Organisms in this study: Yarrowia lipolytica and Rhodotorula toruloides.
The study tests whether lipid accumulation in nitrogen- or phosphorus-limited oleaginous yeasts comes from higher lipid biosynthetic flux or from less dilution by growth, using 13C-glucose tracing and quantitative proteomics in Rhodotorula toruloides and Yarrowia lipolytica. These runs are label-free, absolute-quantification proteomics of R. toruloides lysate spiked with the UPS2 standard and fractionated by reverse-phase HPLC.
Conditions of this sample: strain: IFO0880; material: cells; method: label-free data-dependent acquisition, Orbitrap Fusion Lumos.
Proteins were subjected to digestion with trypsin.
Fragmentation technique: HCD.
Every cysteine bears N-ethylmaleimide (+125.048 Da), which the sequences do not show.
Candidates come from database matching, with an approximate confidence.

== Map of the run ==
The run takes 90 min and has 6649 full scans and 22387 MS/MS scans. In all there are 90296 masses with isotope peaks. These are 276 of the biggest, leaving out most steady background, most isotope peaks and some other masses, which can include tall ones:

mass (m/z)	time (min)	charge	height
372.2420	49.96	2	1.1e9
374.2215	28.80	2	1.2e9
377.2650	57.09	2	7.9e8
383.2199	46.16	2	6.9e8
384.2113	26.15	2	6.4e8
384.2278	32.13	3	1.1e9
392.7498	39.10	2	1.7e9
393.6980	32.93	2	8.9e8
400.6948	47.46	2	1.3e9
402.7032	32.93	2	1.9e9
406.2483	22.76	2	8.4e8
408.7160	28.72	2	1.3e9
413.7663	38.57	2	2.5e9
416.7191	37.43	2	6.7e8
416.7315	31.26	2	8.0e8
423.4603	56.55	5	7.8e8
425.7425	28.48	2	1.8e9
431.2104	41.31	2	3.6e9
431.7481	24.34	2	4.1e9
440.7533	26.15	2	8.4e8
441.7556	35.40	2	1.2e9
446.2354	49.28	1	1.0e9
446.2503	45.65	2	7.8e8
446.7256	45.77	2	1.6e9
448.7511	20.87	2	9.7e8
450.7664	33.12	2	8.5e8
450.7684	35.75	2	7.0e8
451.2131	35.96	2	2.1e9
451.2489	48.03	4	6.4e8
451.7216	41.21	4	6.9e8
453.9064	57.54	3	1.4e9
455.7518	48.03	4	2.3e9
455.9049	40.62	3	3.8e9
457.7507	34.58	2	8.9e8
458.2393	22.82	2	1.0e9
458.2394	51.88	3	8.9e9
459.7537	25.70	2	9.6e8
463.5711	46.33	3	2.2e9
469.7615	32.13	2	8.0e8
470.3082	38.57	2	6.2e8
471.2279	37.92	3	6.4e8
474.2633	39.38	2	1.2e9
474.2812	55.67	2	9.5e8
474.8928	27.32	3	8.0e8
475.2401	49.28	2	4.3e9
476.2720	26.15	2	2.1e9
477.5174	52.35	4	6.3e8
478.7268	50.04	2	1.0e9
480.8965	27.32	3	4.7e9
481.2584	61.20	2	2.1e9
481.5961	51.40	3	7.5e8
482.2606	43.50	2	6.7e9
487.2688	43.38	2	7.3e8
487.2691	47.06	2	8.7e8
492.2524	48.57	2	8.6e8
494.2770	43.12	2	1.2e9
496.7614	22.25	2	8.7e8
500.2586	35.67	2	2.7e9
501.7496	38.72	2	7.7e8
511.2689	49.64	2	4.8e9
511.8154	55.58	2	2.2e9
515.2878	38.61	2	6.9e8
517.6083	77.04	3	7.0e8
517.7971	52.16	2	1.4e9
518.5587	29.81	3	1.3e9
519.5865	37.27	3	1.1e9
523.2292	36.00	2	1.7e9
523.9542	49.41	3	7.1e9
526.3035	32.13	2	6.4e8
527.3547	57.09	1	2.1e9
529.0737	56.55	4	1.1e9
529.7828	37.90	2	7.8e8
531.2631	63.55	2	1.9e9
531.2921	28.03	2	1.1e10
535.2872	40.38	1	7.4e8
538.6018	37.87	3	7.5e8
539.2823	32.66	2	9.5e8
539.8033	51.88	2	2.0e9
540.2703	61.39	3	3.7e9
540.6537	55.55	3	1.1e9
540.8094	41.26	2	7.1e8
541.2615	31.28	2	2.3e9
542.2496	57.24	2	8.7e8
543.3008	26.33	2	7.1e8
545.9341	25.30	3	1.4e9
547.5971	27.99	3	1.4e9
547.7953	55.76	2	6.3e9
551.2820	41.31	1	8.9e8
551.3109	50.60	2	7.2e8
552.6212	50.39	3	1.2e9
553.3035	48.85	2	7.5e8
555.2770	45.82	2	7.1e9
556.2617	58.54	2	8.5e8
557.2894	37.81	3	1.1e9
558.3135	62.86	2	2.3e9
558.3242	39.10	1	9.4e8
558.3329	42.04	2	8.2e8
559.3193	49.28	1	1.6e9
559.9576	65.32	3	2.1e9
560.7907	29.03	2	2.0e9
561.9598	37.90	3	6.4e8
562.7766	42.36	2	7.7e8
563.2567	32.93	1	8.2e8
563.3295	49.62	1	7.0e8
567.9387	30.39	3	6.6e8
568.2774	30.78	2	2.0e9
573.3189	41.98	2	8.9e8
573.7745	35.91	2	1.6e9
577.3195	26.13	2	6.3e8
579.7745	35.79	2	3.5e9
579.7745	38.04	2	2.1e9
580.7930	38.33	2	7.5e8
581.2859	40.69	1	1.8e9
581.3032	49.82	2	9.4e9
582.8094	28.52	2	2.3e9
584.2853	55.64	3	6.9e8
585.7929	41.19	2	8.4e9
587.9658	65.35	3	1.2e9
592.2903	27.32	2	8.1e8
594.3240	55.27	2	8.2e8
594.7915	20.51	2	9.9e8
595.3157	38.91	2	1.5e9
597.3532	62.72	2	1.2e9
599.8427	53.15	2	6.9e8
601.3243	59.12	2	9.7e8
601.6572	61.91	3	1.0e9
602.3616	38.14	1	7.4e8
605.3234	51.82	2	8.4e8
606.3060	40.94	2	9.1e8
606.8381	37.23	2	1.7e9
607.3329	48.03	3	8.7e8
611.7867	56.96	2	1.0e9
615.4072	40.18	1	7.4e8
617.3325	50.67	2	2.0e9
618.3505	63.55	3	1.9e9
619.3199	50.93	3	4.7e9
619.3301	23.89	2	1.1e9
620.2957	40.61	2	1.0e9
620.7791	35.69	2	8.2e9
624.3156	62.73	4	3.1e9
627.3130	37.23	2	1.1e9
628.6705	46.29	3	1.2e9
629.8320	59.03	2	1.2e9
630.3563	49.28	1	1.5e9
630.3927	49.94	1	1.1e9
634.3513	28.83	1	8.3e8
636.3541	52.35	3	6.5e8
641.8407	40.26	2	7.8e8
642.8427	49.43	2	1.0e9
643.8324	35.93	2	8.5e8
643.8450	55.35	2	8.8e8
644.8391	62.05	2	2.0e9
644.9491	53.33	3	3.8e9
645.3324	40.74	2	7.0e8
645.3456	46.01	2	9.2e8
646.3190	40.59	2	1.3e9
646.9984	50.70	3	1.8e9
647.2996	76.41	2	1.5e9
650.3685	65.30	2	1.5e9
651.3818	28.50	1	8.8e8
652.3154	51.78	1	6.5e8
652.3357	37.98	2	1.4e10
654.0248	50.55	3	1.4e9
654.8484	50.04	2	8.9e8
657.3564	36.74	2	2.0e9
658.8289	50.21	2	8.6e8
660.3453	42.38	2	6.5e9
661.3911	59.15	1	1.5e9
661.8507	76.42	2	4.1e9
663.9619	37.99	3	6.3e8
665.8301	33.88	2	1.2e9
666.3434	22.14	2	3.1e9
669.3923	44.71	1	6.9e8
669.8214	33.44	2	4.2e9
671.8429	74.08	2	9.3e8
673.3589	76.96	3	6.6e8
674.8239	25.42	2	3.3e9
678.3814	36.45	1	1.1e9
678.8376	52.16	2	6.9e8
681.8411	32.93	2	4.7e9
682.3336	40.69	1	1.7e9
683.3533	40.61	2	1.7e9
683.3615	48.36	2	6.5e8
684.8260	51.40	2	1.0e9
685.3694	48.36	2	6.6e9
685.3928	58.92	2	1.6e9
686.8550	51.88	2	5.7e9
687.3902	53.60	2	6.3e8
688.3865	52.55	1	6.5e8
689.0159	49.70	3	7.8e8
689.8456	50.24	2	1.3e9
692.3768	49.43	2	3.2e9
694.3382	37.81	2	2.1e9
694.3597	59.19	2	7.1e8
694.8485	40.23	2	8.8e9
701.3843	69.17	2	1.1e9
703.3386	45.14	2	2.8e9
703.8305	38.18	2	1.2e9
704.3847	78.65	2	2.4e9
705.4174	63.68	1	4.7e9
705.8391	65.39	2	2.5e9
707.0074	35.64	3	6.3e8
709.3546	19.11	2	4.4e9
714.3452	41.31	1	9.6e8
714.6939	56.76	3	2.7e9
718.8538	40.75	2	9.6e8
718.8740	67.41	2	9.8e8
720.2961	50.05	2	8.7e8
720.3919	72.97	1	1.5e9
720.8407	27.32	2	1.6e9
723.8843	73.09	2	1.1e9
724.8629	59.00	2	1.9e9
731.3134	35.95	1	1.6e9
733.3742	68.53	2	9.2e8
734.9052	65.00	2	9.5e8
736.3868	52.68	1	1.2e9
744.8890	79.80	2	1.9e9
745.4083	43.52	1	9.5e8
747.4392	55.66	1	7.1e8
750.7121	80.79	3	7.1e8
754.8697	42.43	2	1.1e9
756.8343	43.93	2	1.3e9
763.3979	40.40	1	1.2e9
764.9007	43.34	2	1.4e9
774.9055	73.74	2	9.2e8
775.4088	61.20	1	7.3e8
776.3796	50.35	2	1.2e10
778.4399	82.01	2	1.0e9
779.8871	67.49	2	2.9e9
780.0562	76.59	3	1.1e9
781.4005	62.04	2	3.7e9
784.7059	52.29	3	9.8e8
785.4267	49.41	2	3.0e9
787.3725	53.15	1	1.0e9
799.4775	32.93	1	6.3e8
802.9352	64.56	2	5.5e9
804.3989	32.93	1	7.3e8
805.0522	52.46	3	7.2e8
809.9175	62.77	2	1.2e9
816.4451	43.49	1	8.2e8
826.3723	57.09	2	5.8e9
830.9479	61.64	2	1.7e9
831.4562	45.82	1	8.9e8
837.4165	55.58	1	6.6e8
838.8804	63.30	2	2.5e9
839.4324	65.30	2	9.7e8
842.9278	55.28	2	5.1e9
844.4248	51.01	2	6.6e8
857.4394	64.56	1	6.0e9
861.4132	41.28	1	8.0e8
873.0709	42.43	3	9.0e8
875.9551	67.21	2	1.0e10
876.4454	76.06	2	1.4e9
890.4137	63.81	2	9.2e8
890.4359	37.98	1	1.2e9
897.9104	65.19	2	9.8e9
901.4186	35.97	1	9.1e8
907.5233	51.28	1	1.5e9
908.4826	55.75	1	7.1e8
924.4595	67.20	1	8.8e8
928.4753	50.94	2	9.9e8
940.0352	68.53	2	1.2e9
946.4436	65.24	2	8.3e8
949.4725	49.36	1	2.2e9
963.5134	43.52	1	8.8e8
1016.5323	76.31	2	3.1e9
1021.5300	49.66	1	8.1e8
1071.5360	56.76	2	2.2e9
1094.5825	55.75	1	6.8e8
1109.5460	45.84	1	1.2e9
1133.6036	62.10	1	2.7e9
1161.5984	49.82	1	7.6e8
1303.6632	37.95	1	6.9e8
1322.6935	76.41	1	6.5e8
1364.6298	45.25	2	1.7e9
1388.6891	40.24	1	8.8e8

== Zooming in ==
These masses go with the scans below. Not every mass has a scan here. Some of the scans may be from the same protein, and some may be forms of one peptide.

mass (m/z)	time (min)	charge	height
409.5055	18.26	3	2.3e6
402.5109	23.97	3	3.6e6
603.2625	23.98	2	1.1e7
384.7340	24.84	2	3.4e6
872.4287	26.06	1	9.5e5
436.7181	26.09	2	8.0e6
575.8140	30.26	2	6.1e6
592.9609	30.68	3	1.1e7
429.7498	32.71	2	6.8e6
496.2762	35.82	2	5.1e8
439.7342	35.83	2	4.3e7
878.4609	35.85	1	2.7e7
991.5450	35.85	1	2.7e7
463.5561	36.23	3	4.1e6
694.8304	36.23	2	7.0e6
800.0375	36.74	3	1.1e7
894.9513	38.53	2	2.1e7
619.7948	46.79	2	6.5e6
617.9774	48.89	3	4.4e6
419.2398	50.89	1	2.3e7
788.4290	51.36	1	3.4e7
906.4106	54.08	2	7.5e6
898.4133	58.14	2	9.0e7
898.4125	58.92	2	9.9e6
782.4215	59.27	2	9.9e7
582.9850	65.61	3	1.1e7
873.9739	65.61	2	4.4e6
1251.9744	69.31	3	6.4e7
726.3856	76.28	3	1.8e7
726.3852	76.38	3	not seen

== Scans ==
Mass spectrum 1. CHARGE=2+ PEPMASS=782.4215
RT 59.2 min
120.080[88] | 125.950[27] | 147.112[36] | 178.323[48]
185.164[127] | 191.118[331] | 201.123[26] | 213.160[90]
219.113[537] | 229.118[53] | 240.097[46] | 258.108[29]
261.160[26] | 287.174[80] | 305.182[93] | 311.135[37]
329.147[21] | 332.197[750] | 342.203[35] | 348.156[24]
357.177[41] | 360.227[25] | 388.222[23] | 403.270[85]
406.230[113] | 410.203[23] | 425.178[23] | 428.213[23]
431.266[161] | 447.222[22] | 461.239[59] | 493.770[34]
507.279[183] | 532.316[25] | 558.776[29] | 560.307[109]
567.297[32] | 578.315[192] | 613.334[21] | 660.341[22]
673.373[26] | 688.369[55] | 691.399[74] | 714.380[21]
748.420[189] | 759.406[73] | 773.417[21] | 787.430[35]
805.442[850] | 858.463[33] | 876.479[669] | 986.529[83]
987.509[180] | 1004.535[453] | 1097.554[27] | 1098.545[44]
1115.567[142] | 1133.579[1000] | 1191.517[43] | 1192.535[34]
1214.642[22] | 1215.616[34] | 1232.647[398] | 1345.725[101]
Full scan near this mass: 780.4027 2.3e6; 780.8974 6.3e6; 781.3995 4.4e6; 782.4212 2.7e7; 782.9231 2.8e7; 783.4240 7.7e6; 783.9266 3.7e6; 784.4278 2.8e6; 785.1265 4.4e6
Annotation: 120.080: imm(F), 147.112: y1+, 185.164: LV-CO internal, 191.118: a2+, 201.123: VE-CO internal, 213.160: LV internal, 219.113: b2+, 229.118: VE internal, 240.097: EQ-H2O internal, 258.108: EQ internal, 261.160: FL internal, 287.174: y3-H2O+, 305.182: y3+, 311.135: EQA-H2O internal, 329.147: EQA internal, 332.197: b3+, 342.203: LVE internal, 357.177: VEQ internal, 360.227: FLV internal, 388.222: y4-H2O+, 403.270: a4+, 406.230: y4+, 428.213: VEQA internal, 431.266: b4+, 493.770: y11-H2O++, 507.279: y5+, 532.316: a5+, 558.776: y12-NH3++, 560.307: b5+, 567.297: y12++, 578.315: y6+, 673.373: y14++, 688.369: b6+, 691.399: y7+, 748.420: y8+, 759.406: b7+, 773.417: prec-H2O++, 787.430: y9-H2O+, 805.442: y9+, 858.463: y10-H2O+, 876.479: y10+, 986.529: b10+, 987.509: y11-NH3+, 1004.535: y11+, 1115.567: y12-H2O+, 1133.579: y12+, 1214.642: y13-H2O+, 1215.616: y13-NH3+, 1232.647: y13+, 1345.725: y14+
Rank 1: AFLVEQAGGLATTGTK
Confidence: secure
Other possibilities: none
Source protein: Fructose-1,6-bisphosphatase (FGENESH: predicted gene_7.297, A0A0K3CLG1)

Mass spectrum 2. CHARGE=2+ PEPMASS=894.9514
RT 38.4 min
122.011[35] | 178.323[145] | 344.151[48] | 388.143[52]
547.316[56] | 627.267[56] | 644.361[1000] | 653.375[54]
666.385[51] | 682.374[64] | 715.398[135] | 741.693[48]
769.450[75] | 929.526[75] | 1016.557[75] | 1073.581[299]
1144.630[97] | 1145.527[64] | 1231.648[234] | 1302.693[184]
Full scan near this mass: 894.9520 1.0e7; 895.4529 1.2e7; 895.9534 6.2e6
Annotation: 547.316: y5+, 627.267: b8-H2O+, 644.361: y6+, 715.398: y7+, 929.526: y9+, 1016.557: y10+, 1073.581: y11+, 1144.630: y12+, 1145.527: b14+, 1231.648: y13+, 1302.693: y14+
Rank 1: VDGSGAASAGSTLAPPTTTK
Confidence: probable
Other possibilities: none
Source protein: Cytochrome b5-like heme/steroid binding domain-containing protein (AAT19DRAFT_10123, A0A2S9ZZS9)

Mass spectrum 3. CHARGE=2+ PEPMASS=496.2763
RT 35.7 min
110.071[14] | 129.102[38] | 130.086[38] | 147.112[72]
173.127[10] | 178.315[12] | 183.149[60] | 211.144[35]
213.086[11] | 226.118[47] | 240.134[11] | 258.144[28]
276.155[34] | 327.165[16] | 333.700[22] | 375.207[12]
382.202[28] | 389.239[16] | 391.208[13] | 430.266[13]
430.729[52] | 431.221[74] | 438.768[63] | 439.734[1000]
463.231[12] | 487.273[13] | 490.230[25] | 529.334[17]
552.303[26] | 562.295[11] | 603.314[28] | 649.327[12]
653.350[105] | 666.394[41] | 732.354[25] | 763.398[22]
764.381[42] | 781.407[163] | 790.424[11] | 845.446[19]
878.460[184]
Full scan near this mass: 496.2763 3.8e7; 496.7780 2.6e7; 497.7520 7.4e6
Annotation: 129.102: y1-H2O+, 130.086: y1-NH3+, 147.112: y1+, 183.149: a2+, 211.144: b2+, 226.118: PQ internal, 258.144: y2-H2O+, 276.155: y2+, 327.165: PQT internal, 382.202: y6-H2O++, 389.239: y3+, 391.208: y6++, 430.729: y7-H2O++, 431.221: y7-NH3++, 439.734: y7++, 487.273: prec-H2O++, 490.230: PQTY internal, 552.303: y4+, 603.314: b5+, 653.350: y5+, 732.354: PQTYIE internal, 763.398: y6-H2O+, 764.381: y6-NH3+, 781.407: y6+, 845.446: b7+, 878.460: y7+
Rank 1: LPQTYIEK
Confidence: secure
Other possibilities: none
Source protein: Homoaconitase, mitochondrial (RHTO0S_02e06700g, A0A061AI12)
Probably co-isolated: DPLHVSPVK, 2+, precursor 496.28. Ions: 213.086: b2+, 430.266: y4+, 463.231: b4+, 529.334: y5+, 562.295: b5+, 649.327: b6+, 666.394: y6+

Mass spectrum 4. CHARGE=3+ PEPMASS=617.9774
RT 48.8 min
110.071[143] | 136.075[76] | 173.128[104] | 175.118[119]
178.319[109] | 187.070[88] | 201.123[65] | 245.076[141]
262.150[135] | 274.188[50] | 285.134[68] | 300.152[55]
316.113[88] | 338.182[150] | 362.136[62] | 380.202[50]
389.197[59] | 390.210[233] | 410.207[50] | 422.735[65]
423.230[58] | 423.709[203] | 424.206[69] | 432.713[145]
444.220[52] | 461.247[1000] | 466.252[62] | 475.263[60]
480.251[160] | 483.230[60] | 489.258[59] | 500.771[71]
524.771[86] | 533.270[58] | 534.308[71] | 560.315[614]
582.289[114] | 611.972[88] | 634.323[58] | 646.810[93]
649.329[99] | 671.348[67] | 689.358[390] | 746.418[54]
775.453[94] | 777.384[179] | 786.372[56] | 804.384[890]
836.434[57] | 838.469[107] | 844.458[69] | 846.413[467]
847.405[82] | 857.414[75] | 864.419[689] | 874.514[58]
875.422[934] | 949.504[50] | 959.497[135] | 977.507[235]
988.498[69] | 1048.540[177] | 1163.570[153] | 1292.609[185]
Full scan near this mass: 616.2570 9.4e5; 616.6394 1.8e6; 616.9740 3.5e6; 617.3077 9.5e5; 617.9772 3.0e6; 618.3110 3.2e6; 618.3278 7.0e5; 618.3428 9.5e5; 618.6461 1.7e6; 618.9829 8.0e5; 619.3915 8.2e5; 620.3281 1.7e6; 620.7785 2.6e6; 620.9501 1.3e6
Annotation: 110.071: imm(H), 173.128: a2+, 175.118: y1+, 187.070: AD internal, 201.123: b2+, 245.076: DE internal, 262.150: y2+, 316.113: ADE internal, 338.182: b3+, 389.197: b7++, 390.210: y3+, 423.709: b8-H2O++, 424.206: b8-NH3++, 432.713: b8++, 444.220: y4-NH3+, 461.247: y4+, 480.251: b9-H2O++, 489.258: b9++, 524.771: b10++, 534.308: b5+, 560.315: y5+, 582.289: b11++, 611.972: prec-H2O+++, 646.810: b12++, 649.329: b6+, 671.348: y6-H2O+, 689.358: y6+, 777.384: b7+, 786.372: y7-H2O+, 804.384: y7+, 846.413: b8-H2O+, 857.414: y8-H2O+, 864.419: b8+, 875.422: y8+, 949.504: a9+, 959.497: b9-H2O+, 977.507: b9+, 988.498: y9+, 1048.540: b10+, 1163.570: b11+, 1292.609: b12+
Rank 1: SLHPVDQSLADEVAQSR
Confidence: secure
Other possibilities: none
Source protein: Nuclear pore complex protein Nup85 (FGENESH: predicted gene_3.109, A0A0K3CAZ0)

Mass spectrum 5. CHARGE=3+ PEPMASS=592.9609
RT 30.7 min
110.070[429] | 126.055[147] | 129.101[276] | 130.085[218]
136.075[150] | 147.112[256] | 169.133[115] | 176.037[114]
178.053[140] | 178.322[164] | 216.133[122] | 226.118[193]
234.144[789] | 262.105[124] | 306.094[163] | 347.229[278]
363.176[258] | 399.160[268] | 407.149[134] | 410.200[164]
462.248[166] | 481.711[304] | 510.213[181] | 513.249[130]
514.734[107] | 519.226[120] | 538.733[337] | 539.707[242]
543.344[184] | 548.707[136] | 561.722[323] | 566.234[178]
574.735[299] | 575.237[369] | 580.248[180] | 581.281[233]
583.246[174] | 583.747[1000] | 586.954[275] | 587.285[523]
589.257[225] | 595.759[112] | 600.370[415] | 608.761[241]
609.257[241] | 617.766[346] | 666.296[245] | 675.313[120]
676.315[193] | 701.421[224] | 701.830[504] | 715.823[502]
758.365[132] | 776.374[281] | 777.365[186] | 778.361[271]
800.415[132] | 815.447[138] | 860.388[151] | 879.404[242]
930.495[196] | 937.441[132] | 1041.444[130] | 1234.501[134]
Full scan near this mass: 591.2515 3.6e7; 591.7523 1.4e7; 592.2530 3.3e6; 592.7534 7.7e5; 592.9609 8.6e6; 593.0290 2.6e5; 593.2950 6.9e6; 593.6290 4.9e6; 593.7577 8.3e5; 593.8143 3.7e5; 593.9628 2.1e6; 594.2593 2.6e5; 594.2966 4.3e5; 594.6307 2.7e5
Annotation: 110.070: imm(H), 129.101: y1-H2O+, 130.085: y1-NH3+, 147.112: y1+, 216.133: y2-H2O+, 226.118: b2+, 234.144: y2+, 347.229: y3+, 363.176: b3+, 462.248: b4+, 481.711: b8++, 538.733: b9++, 543.344: y5+, 580.248: b10-H2O++, 586.954: prec-H2O+++, 587.285: prec-NH3+++, 589.257: b10++, 600.370: y6+, 608.761: b11-H2O++, 609.257: b11-NH3++, 617.766: b11++, 666.296: b12++, 701.421: y7+, 715.823: b13++, 776.374: y14++, 815.447: y8+, 930.495: y9+
Rank 1: PQHVM(+15.99)THDNTGPVISK
Confidence: uncertain
Other possibilities: PQHVMTH(+15.99)DNTGPVISK - uncertain
Source protein: Homoaconitase, mitochondrial (RHTO0S_02e06700g, A0A061AI12)

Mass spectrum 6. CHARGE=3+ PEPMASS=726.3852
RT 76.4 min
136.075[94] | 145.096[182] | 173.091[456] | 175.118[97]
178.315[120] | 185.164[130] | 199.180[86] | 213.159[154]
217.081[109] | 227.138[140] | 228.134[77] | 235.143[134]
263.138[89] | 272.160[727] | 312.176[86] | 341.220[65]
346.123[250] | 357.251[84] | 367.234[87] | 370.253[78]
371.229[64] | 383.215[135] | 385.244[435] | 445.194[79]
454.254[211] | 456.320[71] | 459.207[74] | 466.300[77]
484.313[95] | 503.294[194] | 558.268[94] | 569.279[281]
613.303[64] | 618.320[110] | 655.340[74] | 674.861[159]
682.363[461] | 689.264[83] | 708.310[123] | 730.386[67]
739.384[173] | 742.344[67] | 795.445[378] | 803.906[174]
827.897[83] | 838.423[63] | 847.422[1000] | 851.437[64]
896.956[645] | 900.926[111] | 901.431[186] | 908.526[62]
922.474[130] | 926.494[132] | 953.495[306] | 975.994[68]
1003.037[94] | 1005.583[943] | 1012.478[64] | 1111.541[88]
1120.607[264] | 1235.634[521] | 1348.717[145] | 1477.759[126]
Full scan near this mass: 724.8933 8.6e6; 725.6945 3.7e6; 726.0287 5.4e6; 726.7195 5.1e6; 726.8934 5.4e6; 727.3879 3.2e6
Annotation: 145.096: a2+, 173.091: b2+, 175.118: y1+, 185.164: VL-CO internal, 213.159: VL internal, 217.081: SE internal, 272.160: b3+, 312.176: y2+, 346.123: SEE internal, 357.251: a4+, 367.234: b4-H2O+, 383.215: y3+, 385.244: b4+, 445.194: VSEE internal, 454.254: y4+, 456.320: a5+, 459.207: SEEI internal, 466.300: b5-H2O+, 484.313: b5+, 503.294: y9++, 569.279: y5+, 618.320: y11++, 674.861: y12++, 682.363: y6+, 730.386: y13-H2O++, 739.384: y13++, 795.445: y7+, 803.906: y14++, 838.423: y15-H2O++, 847.422: y15++, 896.956: y16++, 908.526: y8+, 953.495: y17++, 1003.037: y18++, 1005.583: y9+, 1120.607: y10+, 1235.634: y11+, 1348.717: y12+, 1477.759: y13+
Rank 1: TAVLVSEEIDDPIIIDAAHR
Confidence: secure
Other possibilities: none
Source protein: Fructose-1,6-bisphosphatase (FGENESH: predicted gene_7.297, A0A0K3CLG1)

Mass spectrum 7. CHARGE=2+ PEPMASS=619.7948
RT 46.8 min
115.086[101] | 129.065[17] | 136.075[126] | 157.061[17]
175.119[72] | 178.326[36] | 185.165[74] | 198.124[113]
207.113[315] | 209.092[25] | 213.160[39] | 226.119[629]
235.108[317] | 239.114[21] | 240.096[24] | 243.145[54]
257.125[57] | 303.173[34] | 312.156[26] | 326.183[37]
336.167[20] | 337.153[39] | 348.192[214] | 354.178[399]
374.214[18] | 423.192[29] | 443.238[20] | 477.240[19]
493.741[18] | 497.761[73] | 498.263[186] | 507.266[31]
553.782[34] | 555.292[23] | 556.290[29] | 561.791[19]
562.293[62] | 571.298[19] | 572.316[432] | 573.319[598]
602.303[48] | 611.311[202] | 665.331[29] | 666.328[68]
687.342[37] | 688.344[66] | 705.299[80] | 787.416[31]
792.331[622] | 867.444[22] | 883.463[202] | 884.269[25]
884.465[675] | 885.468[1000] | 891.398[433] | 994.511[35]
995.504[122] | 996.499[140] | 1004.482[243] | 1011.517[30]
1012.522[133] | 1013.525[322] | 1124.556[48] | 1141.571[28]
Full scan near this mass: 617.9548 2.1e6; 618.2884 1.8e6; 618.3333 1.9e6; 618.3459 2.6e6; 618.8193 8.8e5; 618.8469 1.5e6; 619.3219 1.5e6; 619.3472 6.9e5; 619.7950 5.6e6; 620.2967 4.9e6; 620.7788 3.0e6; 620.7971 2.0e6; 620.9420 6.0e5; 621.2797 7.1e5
Annotation: 136.075: imm(Y), 175.119: y1+, 207.113: a2+, 235.108: b2+, 348.192: b3+, 477.240: y4+, 493.741: y8-H2O++, 705.299: y5+, 792.331: y6+, 891.398: y7+, 1004.482: y8+
Rank 1: AYLVSCTNSR
Confidence: secure
Other possibilities: none
Source protein: Homoaconitase, mitochondrial (RHTO0S_02e06700g, A0A061AI12)

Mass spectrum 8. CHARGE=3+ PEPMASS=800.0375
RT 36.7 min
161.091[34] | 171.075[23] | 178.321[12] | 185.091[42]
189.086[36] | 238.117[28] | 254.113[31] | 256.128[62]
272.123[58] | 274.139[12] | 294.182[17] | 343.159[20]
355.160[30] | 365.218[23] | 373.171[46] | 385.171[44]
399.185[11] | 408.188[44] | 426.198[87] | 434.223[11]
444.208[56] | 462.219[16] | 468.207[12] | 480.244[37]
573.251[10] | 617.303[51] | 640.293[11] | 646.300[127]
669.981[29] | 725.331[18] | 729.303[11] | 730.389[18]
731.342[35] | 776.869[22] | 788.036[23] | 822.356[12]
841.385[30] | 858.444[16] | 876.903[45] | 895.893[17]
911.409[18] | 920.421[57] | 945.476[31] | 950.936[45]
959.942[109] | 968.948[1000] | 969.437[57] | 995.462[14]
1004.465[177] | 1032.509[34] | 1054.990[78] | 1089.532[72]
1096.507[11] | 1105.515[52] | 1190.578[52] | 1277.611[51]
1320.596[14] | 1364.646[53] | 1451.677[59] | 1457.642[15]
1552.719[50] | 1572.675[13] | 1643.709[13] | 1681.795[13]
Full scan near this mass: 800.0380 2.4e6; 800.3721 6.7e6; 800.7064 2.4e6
Annotation: 161.091: a2+, 171.075: b2-H2O+, 185.091: PS internal, 189.086: b2+, 238.117: APS-H2O internal, 256.128: APS internal, 272.123: b3-H2O+, 274.139: TTA internal, 294.182: y2+, 365.218: y3+, 373.171: b4-H2O+, 385.171: PSAE internal, 434.223: a5+, 444.208: b5-H2O+, 462.219: b5+, 480.244: y4+, 573.251: PSAETS internal, 617.303: y5+, 646.300: b7+, 730.389: y6+, 776.869: y15++, 841.385: y16++, 858.444: y7+, 876.903: y17++, 911.409: y18-H2O++, 920.421: y18++, 945.476: y8+, 950.936: b20-H2O++, 959.942: b20++, 968.948: y19++, 995.462: y20-H2O++, 1004.465: y20++, 1032.509: y9+, 1054.990: y21++, 1089.532: y10+, 1096.507: y22-H2O++, 1105.515: y22++, 1190.578: y11+, 1277.611: y12+, 1364.646: y13+, 1451.677: y14+, 1552.719: y15+
Rank 1: TSTTAPSAETSSSTGSSQIHDAFK
Confidence: secure
Other possibilities: none
Source protein: Uncharacterized protein (FGENESH: predicted gene_11.155, A0A0K3CLJ1)

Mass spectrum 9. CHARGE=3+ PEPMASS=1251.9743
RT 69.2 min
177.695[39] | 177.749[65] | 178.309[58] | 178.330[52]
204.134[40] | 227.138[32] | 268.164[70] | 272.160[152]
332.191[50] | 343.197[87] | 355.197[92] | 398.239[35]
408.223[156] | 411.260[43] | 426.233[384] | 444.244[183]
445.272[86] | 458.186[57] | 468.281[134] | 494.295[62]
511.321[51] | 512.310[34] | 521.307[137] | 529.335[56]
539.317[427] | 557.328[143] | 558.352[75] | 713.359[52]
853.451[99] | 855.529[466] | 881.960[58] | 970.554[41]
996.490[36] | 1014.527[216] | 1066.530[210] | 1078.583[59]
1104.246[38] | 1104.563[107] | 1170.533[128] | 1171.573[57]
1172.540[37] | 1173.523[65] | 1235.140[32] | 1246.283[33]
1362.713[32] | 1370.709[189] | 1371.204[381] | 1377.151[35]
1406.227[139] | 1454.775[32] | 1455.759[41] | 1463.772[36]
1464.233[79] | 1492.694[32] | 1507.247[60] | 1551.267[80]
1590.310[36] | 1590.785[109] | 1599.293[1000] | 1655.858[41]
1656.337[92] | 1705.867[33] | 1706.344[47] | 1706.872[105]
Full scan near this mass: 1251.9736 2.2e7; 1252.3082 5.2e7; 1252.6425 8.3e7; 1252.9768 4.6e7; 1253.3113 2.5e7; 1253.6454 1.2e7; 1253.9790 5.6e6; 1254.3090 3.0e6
Annotation: 204.134: y2+, 272.160: b3+, 332.191: y3+, 343.197: b4+, 411.260: PSLI internal, 426.233: b5-H2O+, 444.244: b5+, 445.272: y4+, 458.186: PSSDA internal, 529.335: a6+, 539.317: b6-H2O+, 557.328: b6+, 558.352: y5+, 853.451: y16++, 855.529: y8+, 881.960: y17++, 970.554: y9+, 996.490: b21++, 1014.527: b11+, 1078.583: y21++, 1235.140: y24++, 1246.283: prec-NH3+++, 1370.709: y27++, 1371.204: y27++ isotope, 1406.227: y28++, 1454.775: y13+, 1507.247: y30++, 1590.310: y32-H2O++, 1590.785: y32-NH3++, 1599.293: y32++, 1655.858: y33++, 1705.867: y16+, 1706.344: y34++
Rank 1: SALATLPSSDAPSSQANKPPAGPPGPMQQDPSLILQGK
Confidence: probable
Other possibilities: none
Source protein: BY PROTMAP: gi|647399587|emb|CDR44466.1| RHTO0S09e04632g1_1 [Rhodosporidium toruloides] (FGENESH: predicted gene_11.156, A0A0K3CJG4)

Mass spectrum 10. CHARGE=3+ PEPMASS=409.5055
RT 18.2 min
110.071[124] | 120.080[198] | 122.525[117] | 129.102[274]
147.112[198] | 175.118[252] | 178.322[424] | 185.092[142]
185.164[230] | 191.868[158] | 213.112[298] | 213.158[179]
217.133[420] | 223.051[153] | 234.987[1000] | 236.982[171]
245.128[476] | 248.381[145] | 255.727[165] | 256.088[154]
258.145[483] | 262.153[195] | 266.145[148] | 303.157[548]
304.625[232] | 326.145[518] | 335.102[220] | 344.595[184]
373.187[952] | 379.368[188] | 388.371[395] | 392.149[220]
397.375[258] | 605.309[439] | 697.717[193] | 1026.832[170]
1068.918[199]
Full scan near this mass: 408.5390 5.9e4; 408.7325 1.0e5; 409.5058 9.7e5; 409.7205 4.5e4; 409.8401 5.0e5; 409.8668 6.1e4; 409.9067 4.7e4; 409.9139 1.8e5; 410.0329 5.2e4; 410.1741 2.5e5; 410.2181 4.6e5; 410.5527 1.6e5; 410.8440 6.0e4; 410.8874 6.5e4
Annotation: none made
Rank 1: no reliable match

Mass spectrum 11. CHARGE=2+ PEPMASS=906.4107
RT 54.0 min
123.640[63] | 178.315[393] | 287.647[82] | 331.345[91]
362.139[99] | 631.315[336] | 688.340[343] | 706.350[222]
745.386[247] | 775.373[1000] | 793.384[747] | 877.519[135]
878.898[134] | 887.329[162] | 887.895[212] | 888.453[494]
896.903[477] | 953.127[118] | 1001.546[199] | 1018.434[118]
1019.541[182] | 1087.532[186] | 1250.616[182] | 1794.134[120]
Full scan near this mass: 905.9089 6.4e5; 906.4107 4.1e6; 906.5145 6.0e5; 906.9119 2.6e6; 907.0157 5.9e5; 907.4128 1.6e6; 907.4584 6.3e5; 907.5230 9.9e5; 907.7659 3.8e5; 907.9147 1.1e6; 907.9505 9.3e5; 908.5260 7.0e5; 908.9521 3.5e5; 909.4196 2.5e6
Annotation: 362.139: b3+, 631.315: y5-NH3+, 745.386: y6+, 1087.532: y9+, 1250.616: y10+
Rank 1: M(+15.99)VDEAYVDQPSWVEK
Confidence: probable
Other possibilities: none
Source protein: Alpha-1,4 glucan phosphorylase (FGENESH: predicted gene_5.446, A0A0K3CEU2)

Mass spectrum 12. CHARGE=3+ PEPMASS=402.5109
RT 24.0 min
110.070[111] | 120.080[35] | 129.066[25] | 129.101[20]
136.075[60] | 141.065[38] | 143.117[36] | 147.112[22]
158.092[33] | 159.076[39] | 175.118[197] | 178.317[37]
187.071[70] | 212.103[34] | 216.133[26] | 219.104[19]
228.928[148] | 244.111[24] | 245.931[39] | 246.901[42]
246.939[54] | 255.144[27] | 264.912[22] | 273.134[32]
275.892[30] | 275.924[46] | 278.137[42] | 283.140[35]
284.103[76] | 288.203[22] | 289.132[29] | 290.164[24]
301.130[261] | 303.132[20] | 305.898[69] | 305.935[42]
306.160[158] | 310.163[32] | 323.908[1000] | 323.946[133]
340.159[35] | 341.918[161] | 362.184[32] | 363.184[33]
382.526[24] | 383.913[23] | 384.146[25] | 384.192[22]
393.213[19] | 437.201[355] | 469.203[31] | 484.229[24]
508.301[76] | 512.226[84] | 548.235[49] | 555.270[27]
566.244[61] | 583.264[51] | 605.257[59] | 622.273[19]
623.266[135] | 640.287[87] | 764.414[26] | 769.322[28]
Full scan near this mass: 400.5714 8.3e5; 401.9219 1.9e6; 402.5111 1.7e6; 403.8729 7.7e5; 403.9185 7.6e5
Annotation: 110.070: imm(H), 136.075: imm(Y), 158.092: y1-NH3+, 175.118: y1+, 212.103: PGG internal, 219.104: y3++, 273.134: a2+, 283.140: PGGA internal, 289.132: y2-NH3+, 301.130: b2+, 303.132: y5-H2O++, 306.160: y2+, 340.159: PGGAG internal, 437.201: y3+, 469.203: PGGAGE internal, 484.229: a5+, 512.226: b5+, 548.235: y4-H2O+, 555.270: a6+, 566.244: y4+, 583.264: b6+, 605.257: y5-H2O+, 622.273: b7-H2O+, 623.266: y5+, 640.287: b7+, 769.322: b8+
Rank 1: YHPGGAGEMMR
Confidence: secure
Other possibilities: none
Source protein: Cytochrome b5-like heme/steroid binding domain-containing protein (AAT19DRAFT_10123, A0A2S9ZZS9)

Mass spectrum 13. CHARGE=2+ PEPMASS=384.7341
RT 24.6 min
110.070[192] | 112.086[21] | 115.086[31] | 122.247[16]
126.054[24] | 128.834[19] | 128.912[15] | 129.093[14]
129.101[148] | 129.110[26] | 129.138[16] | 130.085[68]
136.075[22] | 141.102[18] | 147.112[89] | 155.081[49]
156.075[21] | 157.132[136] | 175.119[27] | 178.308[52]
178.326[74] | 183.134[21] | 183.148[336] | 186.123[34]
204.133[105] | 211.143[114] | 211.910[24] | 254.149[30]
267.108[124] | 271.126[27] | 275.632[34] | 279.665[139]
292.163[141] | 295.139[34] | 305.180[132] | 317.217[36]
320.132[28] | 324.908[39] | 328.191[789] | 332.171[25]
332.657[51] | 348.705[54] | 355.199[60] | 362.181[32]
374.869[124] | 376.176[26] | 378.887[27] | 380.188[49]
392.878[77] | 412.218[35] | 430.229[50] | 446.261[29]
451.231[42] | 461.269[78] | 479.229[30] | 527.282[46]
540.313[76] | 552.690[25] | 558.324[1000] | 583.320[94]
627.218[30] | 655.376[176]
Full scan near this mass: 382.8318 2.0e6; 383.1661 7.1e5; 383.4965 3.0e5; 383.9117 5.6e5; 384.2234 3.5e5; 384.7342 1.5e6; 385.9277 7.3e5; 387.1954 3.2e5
Annotation: 129.101: y1-H2O+, 130.085: y1-NH3+, 147.112: y1+, 155.081: PG internal, 183.148: a2+, 186.123: y2-H2O+, 204.133: y2+, 211.143: b2+, 254.149: PGV internal, 279.665: y6++, 305.180: y3+, 328.191: y7++, 412.218: PGVTG internal, 461.269: y5+, 540.313: y6-H2O+, 558.324: y6+, 655.376: y7+
Rank 1: LPPGVTGK
Confidence: probable
Other possibilities: none
Source protein: Homoaconitase, mitochondrial (RHTO0S_02e06700g, A0A061AI12)

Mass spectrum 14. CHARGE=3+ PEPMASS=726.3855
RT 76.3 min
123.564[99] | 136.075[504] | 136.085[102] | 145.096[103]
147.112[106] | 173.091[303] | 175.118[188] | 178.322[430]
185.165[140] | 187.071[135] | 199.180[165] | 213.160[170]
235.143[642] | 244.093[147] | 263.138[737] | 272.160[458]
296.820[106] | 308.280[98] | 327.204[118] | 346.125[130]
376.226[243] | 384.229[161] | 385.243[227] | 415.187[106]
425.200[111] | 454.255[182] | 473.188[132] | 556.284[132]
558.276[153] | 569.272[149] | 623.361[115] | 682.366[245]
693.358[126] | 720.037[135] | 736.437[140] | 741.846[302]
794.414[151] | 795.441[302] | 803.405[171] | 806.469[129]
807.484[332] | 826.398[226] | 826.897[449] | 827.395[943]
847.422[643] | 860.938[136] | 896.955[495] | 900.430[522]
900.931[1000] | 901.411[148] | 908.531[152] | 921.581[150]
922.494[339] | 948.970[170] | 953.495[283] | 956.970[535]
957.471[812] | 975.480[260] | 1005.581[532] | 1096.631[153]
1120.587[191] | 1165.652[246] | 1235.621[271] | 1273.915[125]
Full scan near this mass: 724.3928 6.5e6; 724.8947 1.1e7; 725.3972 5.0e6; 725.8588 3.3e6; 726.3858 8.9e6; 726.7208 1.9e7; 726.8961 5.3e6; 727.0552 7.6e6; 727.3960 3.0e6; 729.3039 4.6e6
Same precursor as scan 6 and at about the same time. Recurring here: scan 6's y6+, y7+, y8+, y9+, y11+, y15++, y16++ and y17++.
Annotation: 145.096: a2+, 173.091: b2+, 175.118: y1+, 272.160: b3+, 346.125: SEE internal, 385.243: b4+, 454.255: y4+, 473.188: EIDD internal, 569.272: y5+, 682.366: y6+, 795.441: y7+, 847.422: y15++, 896.955: y16++, 908.531: y8+, 953.495: y17++, 1005.581: y9+, 1235.621: y11+
Rank 1: TAVLVSEEIDDPIIIDAAHR
Confidence: secure
Other possibilities: none
Source protein: Fructose-1,6-bisphosphatase (FGENESH: predicted gene_7.297, A0A0K3CLG1)

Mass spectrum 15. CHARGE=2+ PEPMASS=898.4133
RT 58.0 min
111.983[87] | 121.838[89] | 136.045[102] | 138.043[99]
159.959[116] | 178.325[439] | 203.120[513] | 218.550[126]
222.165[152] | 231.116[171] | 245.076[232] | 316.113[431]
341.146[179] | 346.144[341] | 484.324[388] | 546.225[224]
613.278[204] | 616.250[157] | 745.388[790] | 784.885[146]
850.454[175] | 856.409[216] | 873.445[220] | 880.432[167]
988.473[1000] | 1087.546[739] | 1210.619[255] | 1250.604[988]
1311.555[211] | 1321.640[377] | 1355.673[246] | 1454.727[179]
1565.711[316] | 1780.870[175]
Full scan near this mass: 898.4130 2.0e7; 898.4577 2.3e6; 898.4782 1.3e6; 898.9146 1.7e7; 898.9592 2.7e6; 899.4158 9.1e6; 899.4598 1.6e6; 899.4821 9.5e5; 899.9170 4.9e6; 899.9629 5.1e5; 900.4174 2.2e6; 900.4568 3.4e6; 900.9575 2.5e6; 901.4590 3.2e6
Compared with scan 11, the neutral mass is about 15.99 Da lighter. Shared peaks include scan 11's y6+, y9+ and y10+. Shifted by that mass: that scan's b3+ to 346.144.
Annotation: 203.120: a2+, 231.116: b2+, 245.076: DE internal, 316.113: DEA internal, 341.146: DQP internal, 346.144: b3+, 546.225: b5+, 745.388: y6+, 873.445: y7+, 988.473: y8+, 1087.546: y9+, 1250.604: y10+, 1321.640: y11+, 1565.711: y13+
Rank 1: MVDEAYVDQPSWVEK
Confidence: secure
Other possibilities: none
Source protein: Alpha-1,4 glucan phosphorylase (FGENESH: predicted gene_5.446, A0A0K3CEU2)

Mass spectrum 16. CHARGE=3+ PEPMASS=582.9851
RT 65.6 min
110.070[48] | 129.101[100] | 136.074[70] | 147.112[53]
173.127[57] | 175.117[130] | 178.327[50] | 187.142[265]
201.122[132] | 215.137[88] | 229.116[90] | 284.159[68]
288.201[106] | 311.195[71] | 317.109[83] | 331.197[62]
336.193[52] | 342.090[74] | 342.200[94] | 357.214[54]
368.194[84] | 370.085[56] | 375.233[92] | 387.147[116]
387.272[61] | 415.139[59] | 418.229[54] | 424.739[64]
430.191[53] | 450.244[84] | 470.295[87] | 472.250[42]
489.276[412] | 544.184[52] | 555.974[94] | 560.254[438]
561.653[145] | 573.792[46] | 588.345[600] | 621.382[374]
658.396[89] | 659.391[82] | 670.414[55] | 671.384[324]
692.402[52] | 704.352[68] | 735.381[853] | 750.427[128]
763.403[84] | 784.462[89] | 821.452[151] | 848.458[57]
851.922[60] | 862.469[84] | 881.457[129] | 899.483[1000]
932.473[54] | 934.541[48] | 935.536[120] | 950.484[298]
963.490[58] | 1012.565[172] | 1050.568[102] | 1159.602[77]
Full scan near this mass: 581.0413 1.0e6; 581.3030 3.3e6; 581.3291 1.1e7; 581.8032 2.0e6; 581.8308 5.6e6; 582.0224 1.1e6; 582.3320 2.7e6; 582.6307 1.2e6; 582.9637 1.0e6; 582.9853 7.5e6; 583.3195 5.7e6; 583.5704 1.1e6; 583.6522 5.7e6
Annotation: 173.127: LS-CO internal, 175.117: y1+, 201.122: LS internal, 229.116: LD internal, 288.201: y2+, 317.109: SND internal, 336.193: y6-CH4SO++, 342.200: LDI internal, 357.214: b3+, 368.194: y6++, 375.233: y3+, 424.739: y7++, 430.191: LSND internal, 450.244: b8++, 470.295: b4+, 472.250: y4-NH3+, 489.276: y4+, 561.653: prec-CH4SO+++, 588.345: y5+, 670.414: b6+, 671.384: y6-CH4SO+, 735.381: y6+, 784.462: b7+, 848.458: y7+, 899.483: b8+, 963.490: y8+, 1012.565: b9+, 1159.602: b10+
Rank 1: KLDILSNDIM(+15.99)VNSLR
Confidence: secure
Other possibilities: none
Source protein: Fructose-1,6-bisphosphatase (FGENESH: predicted gene_7.297, A0A0K3CLG1)

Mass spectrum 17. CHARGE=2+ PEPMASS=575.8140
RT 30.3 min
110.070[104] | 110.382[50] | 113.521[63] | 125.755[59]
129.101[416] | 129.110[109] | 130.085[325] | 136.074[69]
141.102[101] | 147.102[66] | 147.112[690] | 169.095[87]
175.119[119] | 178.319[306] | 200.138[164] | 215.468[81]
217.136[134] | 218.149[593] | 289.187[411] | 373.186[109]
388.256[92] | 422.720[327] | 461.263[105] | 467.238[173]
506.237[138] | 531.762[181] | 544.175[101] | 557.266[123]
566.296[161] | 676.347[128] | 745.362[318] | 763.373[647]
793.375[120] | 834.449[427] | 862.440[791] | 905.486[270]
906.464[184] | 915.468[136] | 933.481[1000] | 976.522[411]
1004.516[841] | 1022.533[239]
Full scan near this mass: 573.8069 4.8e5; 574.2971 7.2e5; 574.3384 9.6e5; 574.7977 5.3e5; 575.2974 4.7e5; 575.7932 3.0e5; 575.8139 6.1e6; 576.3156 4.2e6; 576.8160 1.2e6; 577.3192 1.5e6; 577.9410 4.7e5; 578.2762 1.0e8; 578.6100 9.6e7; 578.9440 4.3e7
Annotation: 129.101: y1-H2O+, 130.085: y1-NH3+, 136.074: imm(Y), 147.112: y1+, 200.138: y2-H2O+, 218.149: y2+, 289.187: y3+, 373.186: b7-H2O++, 388.256: y4+, 422.720: b8-H2O++, 467.238: b9++, 506.237: b4+, 676.347: b6+, 745.362: b7-H2O+, 763.373: b7+, 834.449: a8+, 862.440: b8+, 905.486: a9+, 915.468: b9-H2O+, 933.481: b9+, 976.522: y10-H2O+, 1004.516: b10+
Rank 1: RGYELGSVAAK
Confidence: secure
Other possibilities: none
Source protein: Nuclear pore complex protein Nup85 (FGENESH: predicted gene_3.109, A0A0K3CAZ0)

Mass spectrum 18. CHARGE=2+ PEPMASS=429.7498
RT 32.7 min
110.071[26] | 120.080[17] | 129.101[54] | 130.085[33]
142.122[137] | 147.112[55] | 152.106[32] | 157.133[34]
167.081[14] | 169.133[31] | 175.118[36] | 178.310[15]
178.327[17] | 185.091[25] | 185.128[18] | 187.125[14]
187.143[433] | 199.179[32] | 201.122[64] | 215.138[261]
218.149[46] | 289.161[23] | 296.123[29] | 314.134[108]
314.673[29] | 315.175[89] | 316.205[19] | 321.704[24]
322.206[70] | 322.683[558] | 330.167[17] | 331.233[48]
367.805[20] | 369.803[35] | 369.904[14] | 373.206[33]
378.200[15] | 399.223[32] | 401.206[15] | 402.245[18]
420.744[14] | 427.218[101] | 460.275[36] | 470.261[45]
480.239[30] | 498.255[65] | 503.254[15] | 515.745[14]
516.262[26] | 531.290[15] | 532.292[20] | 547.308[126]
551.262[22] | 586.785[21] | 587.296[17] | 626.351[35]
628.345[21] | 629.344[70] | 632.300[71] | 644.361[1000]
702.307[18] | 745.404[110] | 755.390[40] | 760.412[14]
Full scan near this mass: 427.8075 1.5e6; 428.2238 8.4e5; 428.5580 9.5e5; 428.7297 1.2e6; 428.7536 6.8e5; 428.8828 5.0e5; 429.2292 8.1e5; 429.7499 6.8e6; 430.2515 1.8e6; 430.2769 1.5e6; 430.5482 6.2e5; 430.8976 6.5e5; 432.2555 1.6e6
Annotation: 129.101: y1-H2O+, 130.085: y1-NH3+, 147.112: y1+, 157.133: LA-CO internal, 167.081: PS-H2O internal, 185.091: PS internal, 185.128: LA internal, 187.143: a2+, 201.122: y2-NH3+, 215.138: b2+, 218.149: y2+, 296.123: PSE-H2O internal, 314.134: PSE internal, 322.683: y6++, 330.167: SEL internal, 331.233: y3+, 373.206: y7++, 399.223: b4+, 420.744: prec-H2O++, 427.218: PSEL internal, 460.275: y4+, 498.255: PSELA internal, 547.308: y5+, 626.351: y6-H2O+, 644.361: y6+, 745.404: y7+
Rank 1: ITPSELAK
Confidence: probable
Other possibilities: none
Source protein: Cytochrome b5-like heme/steroid binding domain-containing protein (AAT19DRAFT_10123, A0A2S9ZZS9)

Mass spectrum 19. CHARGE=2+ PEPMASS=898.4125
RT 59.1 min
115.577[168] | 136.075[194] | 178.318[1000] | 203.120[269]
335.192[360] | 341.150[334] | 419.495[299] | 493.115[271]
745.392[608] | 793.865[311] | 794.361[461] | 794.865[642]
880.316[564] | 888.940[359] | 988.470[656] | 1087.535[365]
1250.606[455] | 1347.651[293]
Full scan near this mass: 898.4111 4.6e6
The same precursor as scan 15. Recurring here: scan 15's y6+, y8+, y9+ and y10+.
Annotation: 136.075: imm(Y), 203.120: a2+, 745.392: y6+, 988.470: y8+, 1087.535: y9+, 1250.606: y10+
Rank 1: MVDEAYVDQPSWVEK
Confidence: probable
Other possibilities: none
Source protein: Alpha-1,4 glucan phosphorylase (FGENESH: predicted gene_5.446, A0A0K3CEU2)

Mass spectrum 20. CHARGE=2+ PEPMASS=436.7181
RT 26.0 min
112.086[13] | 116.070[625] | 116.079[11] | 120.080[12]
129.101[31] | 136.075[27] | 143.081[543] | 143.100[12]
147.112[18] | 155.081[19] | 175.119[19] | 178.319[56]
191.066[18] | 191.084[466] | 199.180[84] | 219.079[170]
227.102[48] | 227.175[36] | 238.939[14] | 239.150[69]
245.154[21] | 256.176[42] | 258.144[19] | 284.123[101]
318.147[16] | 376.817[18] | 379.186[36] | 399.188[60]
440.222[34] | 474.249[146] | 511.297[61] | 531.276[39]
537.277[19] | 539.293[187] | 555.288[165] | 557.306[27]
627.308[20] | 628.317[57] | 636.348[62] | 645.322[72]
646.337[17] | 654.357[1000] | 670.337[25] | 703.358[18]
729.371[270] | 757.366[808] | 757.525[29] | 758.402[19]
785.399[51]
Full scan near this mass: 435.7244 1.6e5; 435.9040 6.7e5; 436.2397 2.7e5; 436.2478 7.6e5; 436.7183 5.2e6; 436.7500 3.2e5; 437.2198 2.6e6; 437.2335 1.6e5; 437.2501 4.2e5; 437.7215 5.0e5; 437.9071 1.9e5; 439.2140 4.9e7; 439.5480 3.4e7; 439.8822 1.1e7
Annotation: 112.086: imm(R-NH3), 116.070: y1+, 155.081: PG internal, 191.084: a2+, 219.079: b2+, 227.102: y2-H2O+, 256.176: VR internal, 284.123: y3-H2O+, 318.147: b3+, 379.186: b7++, 399.188: y4+, 440.222: RPGE internal, 474.249: b4+, 537.277: y5-H2O+, 555.288: y5+, 628.317: b6+, 636.348: y6-H2O+, 654.357: y6+, 729.371: a7+, 757.366: b7+, 785.399: y7+
Rank 1: SMVRPGEP
Confidence: secure
Other possibilities: none
Source protein: Alpha beta-hydrolase (FGENESH: predicted gene_1.380, A0A0K3C4H6)

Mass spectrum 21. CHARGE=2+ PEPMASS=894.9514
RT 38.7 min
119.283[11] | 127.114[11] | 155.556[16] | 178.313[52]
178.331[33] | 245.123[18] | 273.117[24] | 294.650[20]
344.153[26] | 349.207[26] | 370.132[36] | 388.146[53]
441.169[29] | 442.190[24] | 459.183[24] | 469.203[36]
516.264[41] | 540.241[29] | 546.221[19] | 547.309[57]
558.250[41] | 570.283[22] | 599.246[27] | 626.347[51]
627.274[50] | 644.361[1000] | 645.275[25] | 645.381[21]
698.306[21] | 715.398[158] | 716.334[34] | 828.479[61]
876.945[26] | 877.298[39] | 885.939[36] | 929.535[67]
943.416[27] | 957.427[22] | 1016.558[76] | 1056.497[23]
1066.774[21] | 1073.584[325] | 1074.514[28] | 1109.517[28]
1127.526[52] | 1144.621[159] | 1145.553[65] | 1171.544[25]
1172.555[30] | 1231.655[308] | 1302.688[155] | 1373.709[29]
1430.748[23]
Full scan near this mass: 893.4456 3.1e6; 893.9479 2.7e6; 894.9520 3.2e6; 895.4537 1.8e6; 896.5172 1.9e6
Same precursor as scan 2 and at about the same time. The peaks in common include scan 2's y6+, y7+, y9+, y10+, y11+, y12+, y13+ and y14+.
Annotation: 273.117: GSGA internal, 349.207: y3+, 469.203: b6-H2O+, 540.241: b7-H2O+, 547.309: y5+, 558.250: b7+, 626.347: y6-H2O+, 627.274: b8-H2O+, 644.361: y6+, 645.275: b8+, 698.306: b9-H2O+, 715.398: y7+, 716.334: b9+, 828.479: y8+, 885.939: prec-H2O++, 929.535: y9+, 943.416: b12-H2O+, 1016.558: y10+, 1056.497: b13-H2O+, 1073.584: y11+, 1074.514: b13+, 1127.526: b14-H2O+, 1144.621: y12+, 1145.553: b14+, 1231.655: y13+, 1302.688: y14+, 1373.709: y15+, 1430.748: y16+
Rank 1: VDGSGAASAGSTLAPPTTTK
Confidence: secure
Other possibilities: none
Source protein: Cytochrome b5-like heme/steroid binding domain-containing protein (AAT19DRAFT_10123, A0A2S9ZZS9)

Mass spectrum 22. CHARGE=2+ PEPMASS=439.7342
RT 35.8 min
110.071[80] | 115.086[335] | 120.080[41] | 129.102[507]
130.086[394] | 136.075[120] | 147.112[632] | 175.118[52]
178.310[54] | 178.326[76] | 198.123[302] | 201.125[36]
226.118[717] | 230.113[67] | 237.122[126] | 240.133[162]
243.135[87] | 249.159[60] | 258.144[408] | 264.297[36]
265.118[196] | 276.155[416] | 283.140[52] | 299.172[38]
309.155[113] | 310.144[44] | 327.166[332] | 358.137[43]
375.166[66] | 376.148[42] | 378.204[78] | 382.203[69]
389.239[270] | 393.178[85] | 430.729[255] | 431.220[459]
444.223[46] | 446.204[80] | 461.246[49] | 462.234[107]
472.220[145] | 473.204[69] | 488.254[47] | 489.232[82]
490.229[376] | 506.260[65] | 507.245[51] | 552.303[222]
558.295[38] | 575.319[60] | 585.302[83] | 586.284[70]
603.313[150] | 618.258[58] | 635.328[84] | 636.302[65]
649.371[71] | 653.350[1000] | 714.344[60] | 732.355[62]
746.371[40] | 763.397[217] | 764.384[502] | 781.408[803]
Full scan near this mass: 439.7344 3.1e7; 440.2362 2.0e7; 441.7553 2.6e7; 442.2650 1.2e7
Against scan 3, this peptide measures about 113.08 Da lighter. The two peak together, so the shorter may have broken off the longer in the ion source. The peaks in common include that scan's y1+, y2+, y3+, y4+, y5+ and y6+. Shifted by that mass: scan 3's b5+ to 490.229 (b4+ here), b7+ to 732.355 (b6+ here).
Annotation: 129.102: y1-H2O+, 130.086: y1-NH3+, 136.075: imm(Y), 147.112: y1+, 198.123: a2+, 226.118: b2+, 230.113: QT internal, 237.122: TY-CO internal, 243.135: IE internal, 258.144: y2-H2O+, 265.118: TY internal, 276.155: y2+, 299.172: a3+, 309.155: b3-H2O+, 327.166: b3+, 375.166: QTY-H2O internal, 378.204: TYI internal, 382.203: y6-H2O++, 389.239: y3+, 393.178: QTY internal, 430.729: prec-H2O++, 431.220: prec-NH3++, 462.234: a4+, 472.220: b4-H2O+, 473.204: b4-NH3+, 490.229: b4+, 506.260: QTYI internal, 507.245: TYIE internal, 552.303: y4+, 575.319: a5+, 585.302: b5-H2O+, 586.284: b5-NH3+, 603.313: b5+, 653.350: y5+, 714.344: b6-H2O+, 732.355: b6+, 763.397: y6-H2O+, 764.384: y6-NH3+, 781.408: y6+
Rank 1: PQTYIEK
Confidence: secure
Other possibilities: none
Source protein: Homoaconitase, mitochondrial (RHTO0S_02e06700g, A0A061AI12)

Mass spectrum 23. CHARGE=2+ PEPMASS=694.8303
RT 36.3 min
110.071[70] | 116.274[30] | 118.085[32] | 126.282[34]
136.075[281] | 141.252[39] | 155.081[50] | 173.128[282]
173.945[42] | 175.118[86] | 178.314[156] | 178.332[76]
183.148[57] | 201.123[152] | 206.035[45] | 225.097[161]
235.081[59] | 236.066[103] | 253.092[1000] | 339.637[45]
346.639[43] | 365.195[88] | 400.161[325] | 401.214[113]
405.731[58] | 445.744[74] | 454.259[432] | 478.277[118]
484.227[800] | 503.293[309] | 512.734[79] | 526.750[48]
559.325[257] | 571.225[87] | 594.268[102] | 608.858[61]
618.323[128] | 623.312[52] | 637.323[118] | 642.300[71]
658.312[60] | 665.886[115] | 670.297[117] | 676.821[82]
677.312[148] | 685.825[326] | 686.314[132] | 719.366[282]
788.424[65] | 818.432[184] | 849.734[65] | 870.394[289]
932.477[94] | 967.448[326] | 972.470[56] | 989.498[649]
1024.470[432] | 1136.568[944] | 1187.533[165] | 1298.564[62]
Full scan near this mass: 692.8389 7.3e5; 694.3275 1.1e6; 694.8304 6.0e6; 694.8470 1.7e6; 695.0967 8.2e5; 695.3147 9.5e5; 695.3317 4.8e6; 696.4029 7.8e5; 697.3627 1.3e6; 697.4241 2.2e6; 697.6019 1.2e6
Annotation: 110.071: imm(H), 173.128: VT-CO internal, 175.118: y1+, 201.123: VT internal, 225.097: a2+, 235.081: b2-H2O+, 253.092: b2+, 400.161: b3+, 503.293: y5+, 571.225: b5+, 618.323: y6+, 637.323: y12++, 642.300: a6+, 670.297: b6+, 685.825: prec-H2O++, 686.314: prec-NH3++, 719.366: y7+, 818.432: y8+, 932.477: y9+, 972.470: y10-NH3+, 989.498: y10+, 1136.568: y11+
Rank 1: DHFGNVTN(+0.98)GVTAR
Confidence: secure
Other possibilities: none
Source protein: Alpha-1,4 glucan phosphorylase (FGENESH: predicted gene_5.446, A0A0K3CEU2)

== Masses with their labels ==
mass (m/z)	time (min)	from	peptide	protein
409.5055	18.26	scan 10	unlabelled	-
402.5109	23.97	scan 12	YHPGGAGEMMR	Cytochrome b5-like heme/steroid binding domain-containing protein (A0A2S9ZZS9)
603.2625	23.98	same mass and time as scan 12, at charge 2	YHPGGAGEMMR	Cytochrome b5-like heme/steroid binding domain-containing protein (A0A2S9ZZS9)
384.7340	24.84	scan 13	LPPGVTGK	Homoaconitase, mitochondrial (A0A061AI12)
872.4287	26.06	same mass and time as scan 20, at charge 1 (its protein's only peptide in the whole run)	SMVRPGEP	Alpha beta-hydrolase (A0A0K3C4H6) (rests on one peptide)
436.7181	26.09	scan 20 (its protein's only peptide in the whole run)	SMVRPGEP	Alpha beta-hydrolase (A0A0K3C4H6) (rests on one peptide)
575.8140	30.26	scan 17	RGYELGSVAAK	Nuclear pore complex protein Nup85 (A0A0K3CAZ0)
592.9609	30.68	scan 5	PQHVM(+15.99)THDNTGPVISK (site uncertain)	Homoaconitase, mitochondrial (A0A061AI12)
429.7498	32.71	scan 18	ITPSELAK	Cytochrome b5-like heme/steroid binding domain-containing protein (A0A2S9ZZS9)
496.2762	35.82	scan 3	LPQTYIEK	Homoaconitase, mitochondrial (A0A061AI12)
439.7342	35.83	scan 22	PQTYIEK	Homoaconitase, mitochondrial (A0A061AI12)
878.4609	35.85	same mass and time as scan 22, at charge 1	PQTYIEK	Homoaconitase, mitochondrial (A0A061AI12)
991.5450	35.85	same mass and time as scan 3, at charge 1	LPQTYIEK	Homoaconitase, mitochondrial (A0A061AI12)
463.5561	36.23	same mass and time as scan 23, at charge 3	DHFGNVTN(+0.98)GVTAR	Alpha-1,4 glucan phosphorylase (A0A0K3CEU2)
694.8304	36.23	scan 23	DHFGNVTN(+0.98)GVTAR	Alpha-1,4 glucan phosphorylase (A0A0K3CEU2)
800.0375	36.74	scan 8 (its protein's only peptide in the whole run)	TSTTAPSAETSSSTGSSQIHDAFK	Uncharacterized protein (A0A0K3CLJ1) (rests on one peptide)
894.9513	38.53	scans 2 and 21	VDGSGAASAGSTLAPPTTTK	Cytochrome b5-like heme/steroid binding domain-containing protein (A0A2S9ZZS9)
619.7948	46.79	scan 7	AYLVSCTNSR	Homoaconitase, mitochondrial (A0A061AI12)
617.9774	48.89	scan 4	SLHPVDQSLADEVAQSR	Nuclear pore complex protein Nup85 (A0A0K3CAZ0)
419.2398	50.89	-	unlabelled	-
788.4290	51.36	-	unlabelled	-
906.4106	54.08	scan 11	M(+15.99)VDEAYVDQPSWVEK	Alpha-1,4 glucan phosphorylase (A0A0K3CEU2)
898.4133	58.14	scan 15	MVDEAYVDQPSWVEK	Alpha-1,4 glucan phosphorylase (A0A0K3CEU2)
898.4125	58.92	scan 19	MVDEAYVDQPSWVEK	Alpha-1,4 glucan phosphorylase (A0A0K3CEU2)
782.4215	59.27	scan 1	AFLVEQAGGLATTGTK	Fructose-1,6-bisphosphatase (A0A0K3CLG1)
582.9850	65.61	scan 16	KLDILSNDIM(+15.99)VNSLR	Fructose-1,6-bisphosphatase (A0A0K3CLG1)
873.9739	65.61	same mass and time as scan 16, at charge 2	KLDILSNDIM(+15.99)VNSLR	Fructose-1,6-bisphosphatase (A0A0K3CLG1)
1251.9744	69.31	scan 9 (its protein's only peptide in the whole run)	SALATLPSSDAPSSQANKPPAGPPGPMQQDPSLILQGK	BY PROTMAP: gi|647399587|emb|CDR44466.1| RHTO0S09e04632g1_1 [Rhodosporidium toruloides] (A0A0K3CJG4) (rests on one peptide)
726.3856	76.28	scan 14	TAVLVSEEIDDPIIIDAAHR	Fructose-1,6-bisphosphatase (A0A0K3CLG1)
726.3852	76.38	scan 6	TAVLVSEEIDDPIIIDAAHR	Fructose-1,6-bisphosphatase (A0A0K3CLG1)

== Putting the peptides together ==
- Scans 1, 6, 14 and 16: 3 peptides of Fructose-1,6-bisphosphatase (FGENESH: predicted gene_7.297, A0A0K3CLG1). These scans cover residues 78-92, 97-116 and 290-305 of its 339 residues.
- Scans 2, 12, 18 and 21: 3 peptides of Cytochrome b5-like heme/steroid binding domain-containing protein (AAT19DRAFT_10123, A0A2S9ZZS9). These scans cover residues 91-110, 152-159 and 183-193 of its 227 residues.
- Scans 3, 5, 7, 13 and 22: 5 peptides of Homoaconitase, mitochondrial (RHTO0S_02e06700g, A0A061AI12). These scans cover residues 24-31, 56-71, 193-200 and 355-364 of its 727 residues.
- Scans 4 and 17: 2 peptides of Nuclear pore complex protein Nup85 (FGENESH: predicted gene_3.109, A0A0K3CAZ0). These scans cover residues 329-345 and 1197-1207 of its 1419 residues.
- Scans 11, 15, 19 and 23: 2 peptides of Alpha-1,4 glucan phosphorylase (FGENESH: predicted gene_5.446, A0A0K3CEU2). These scans cover residues 848-860 and 1158-1172 of its 1205 residues.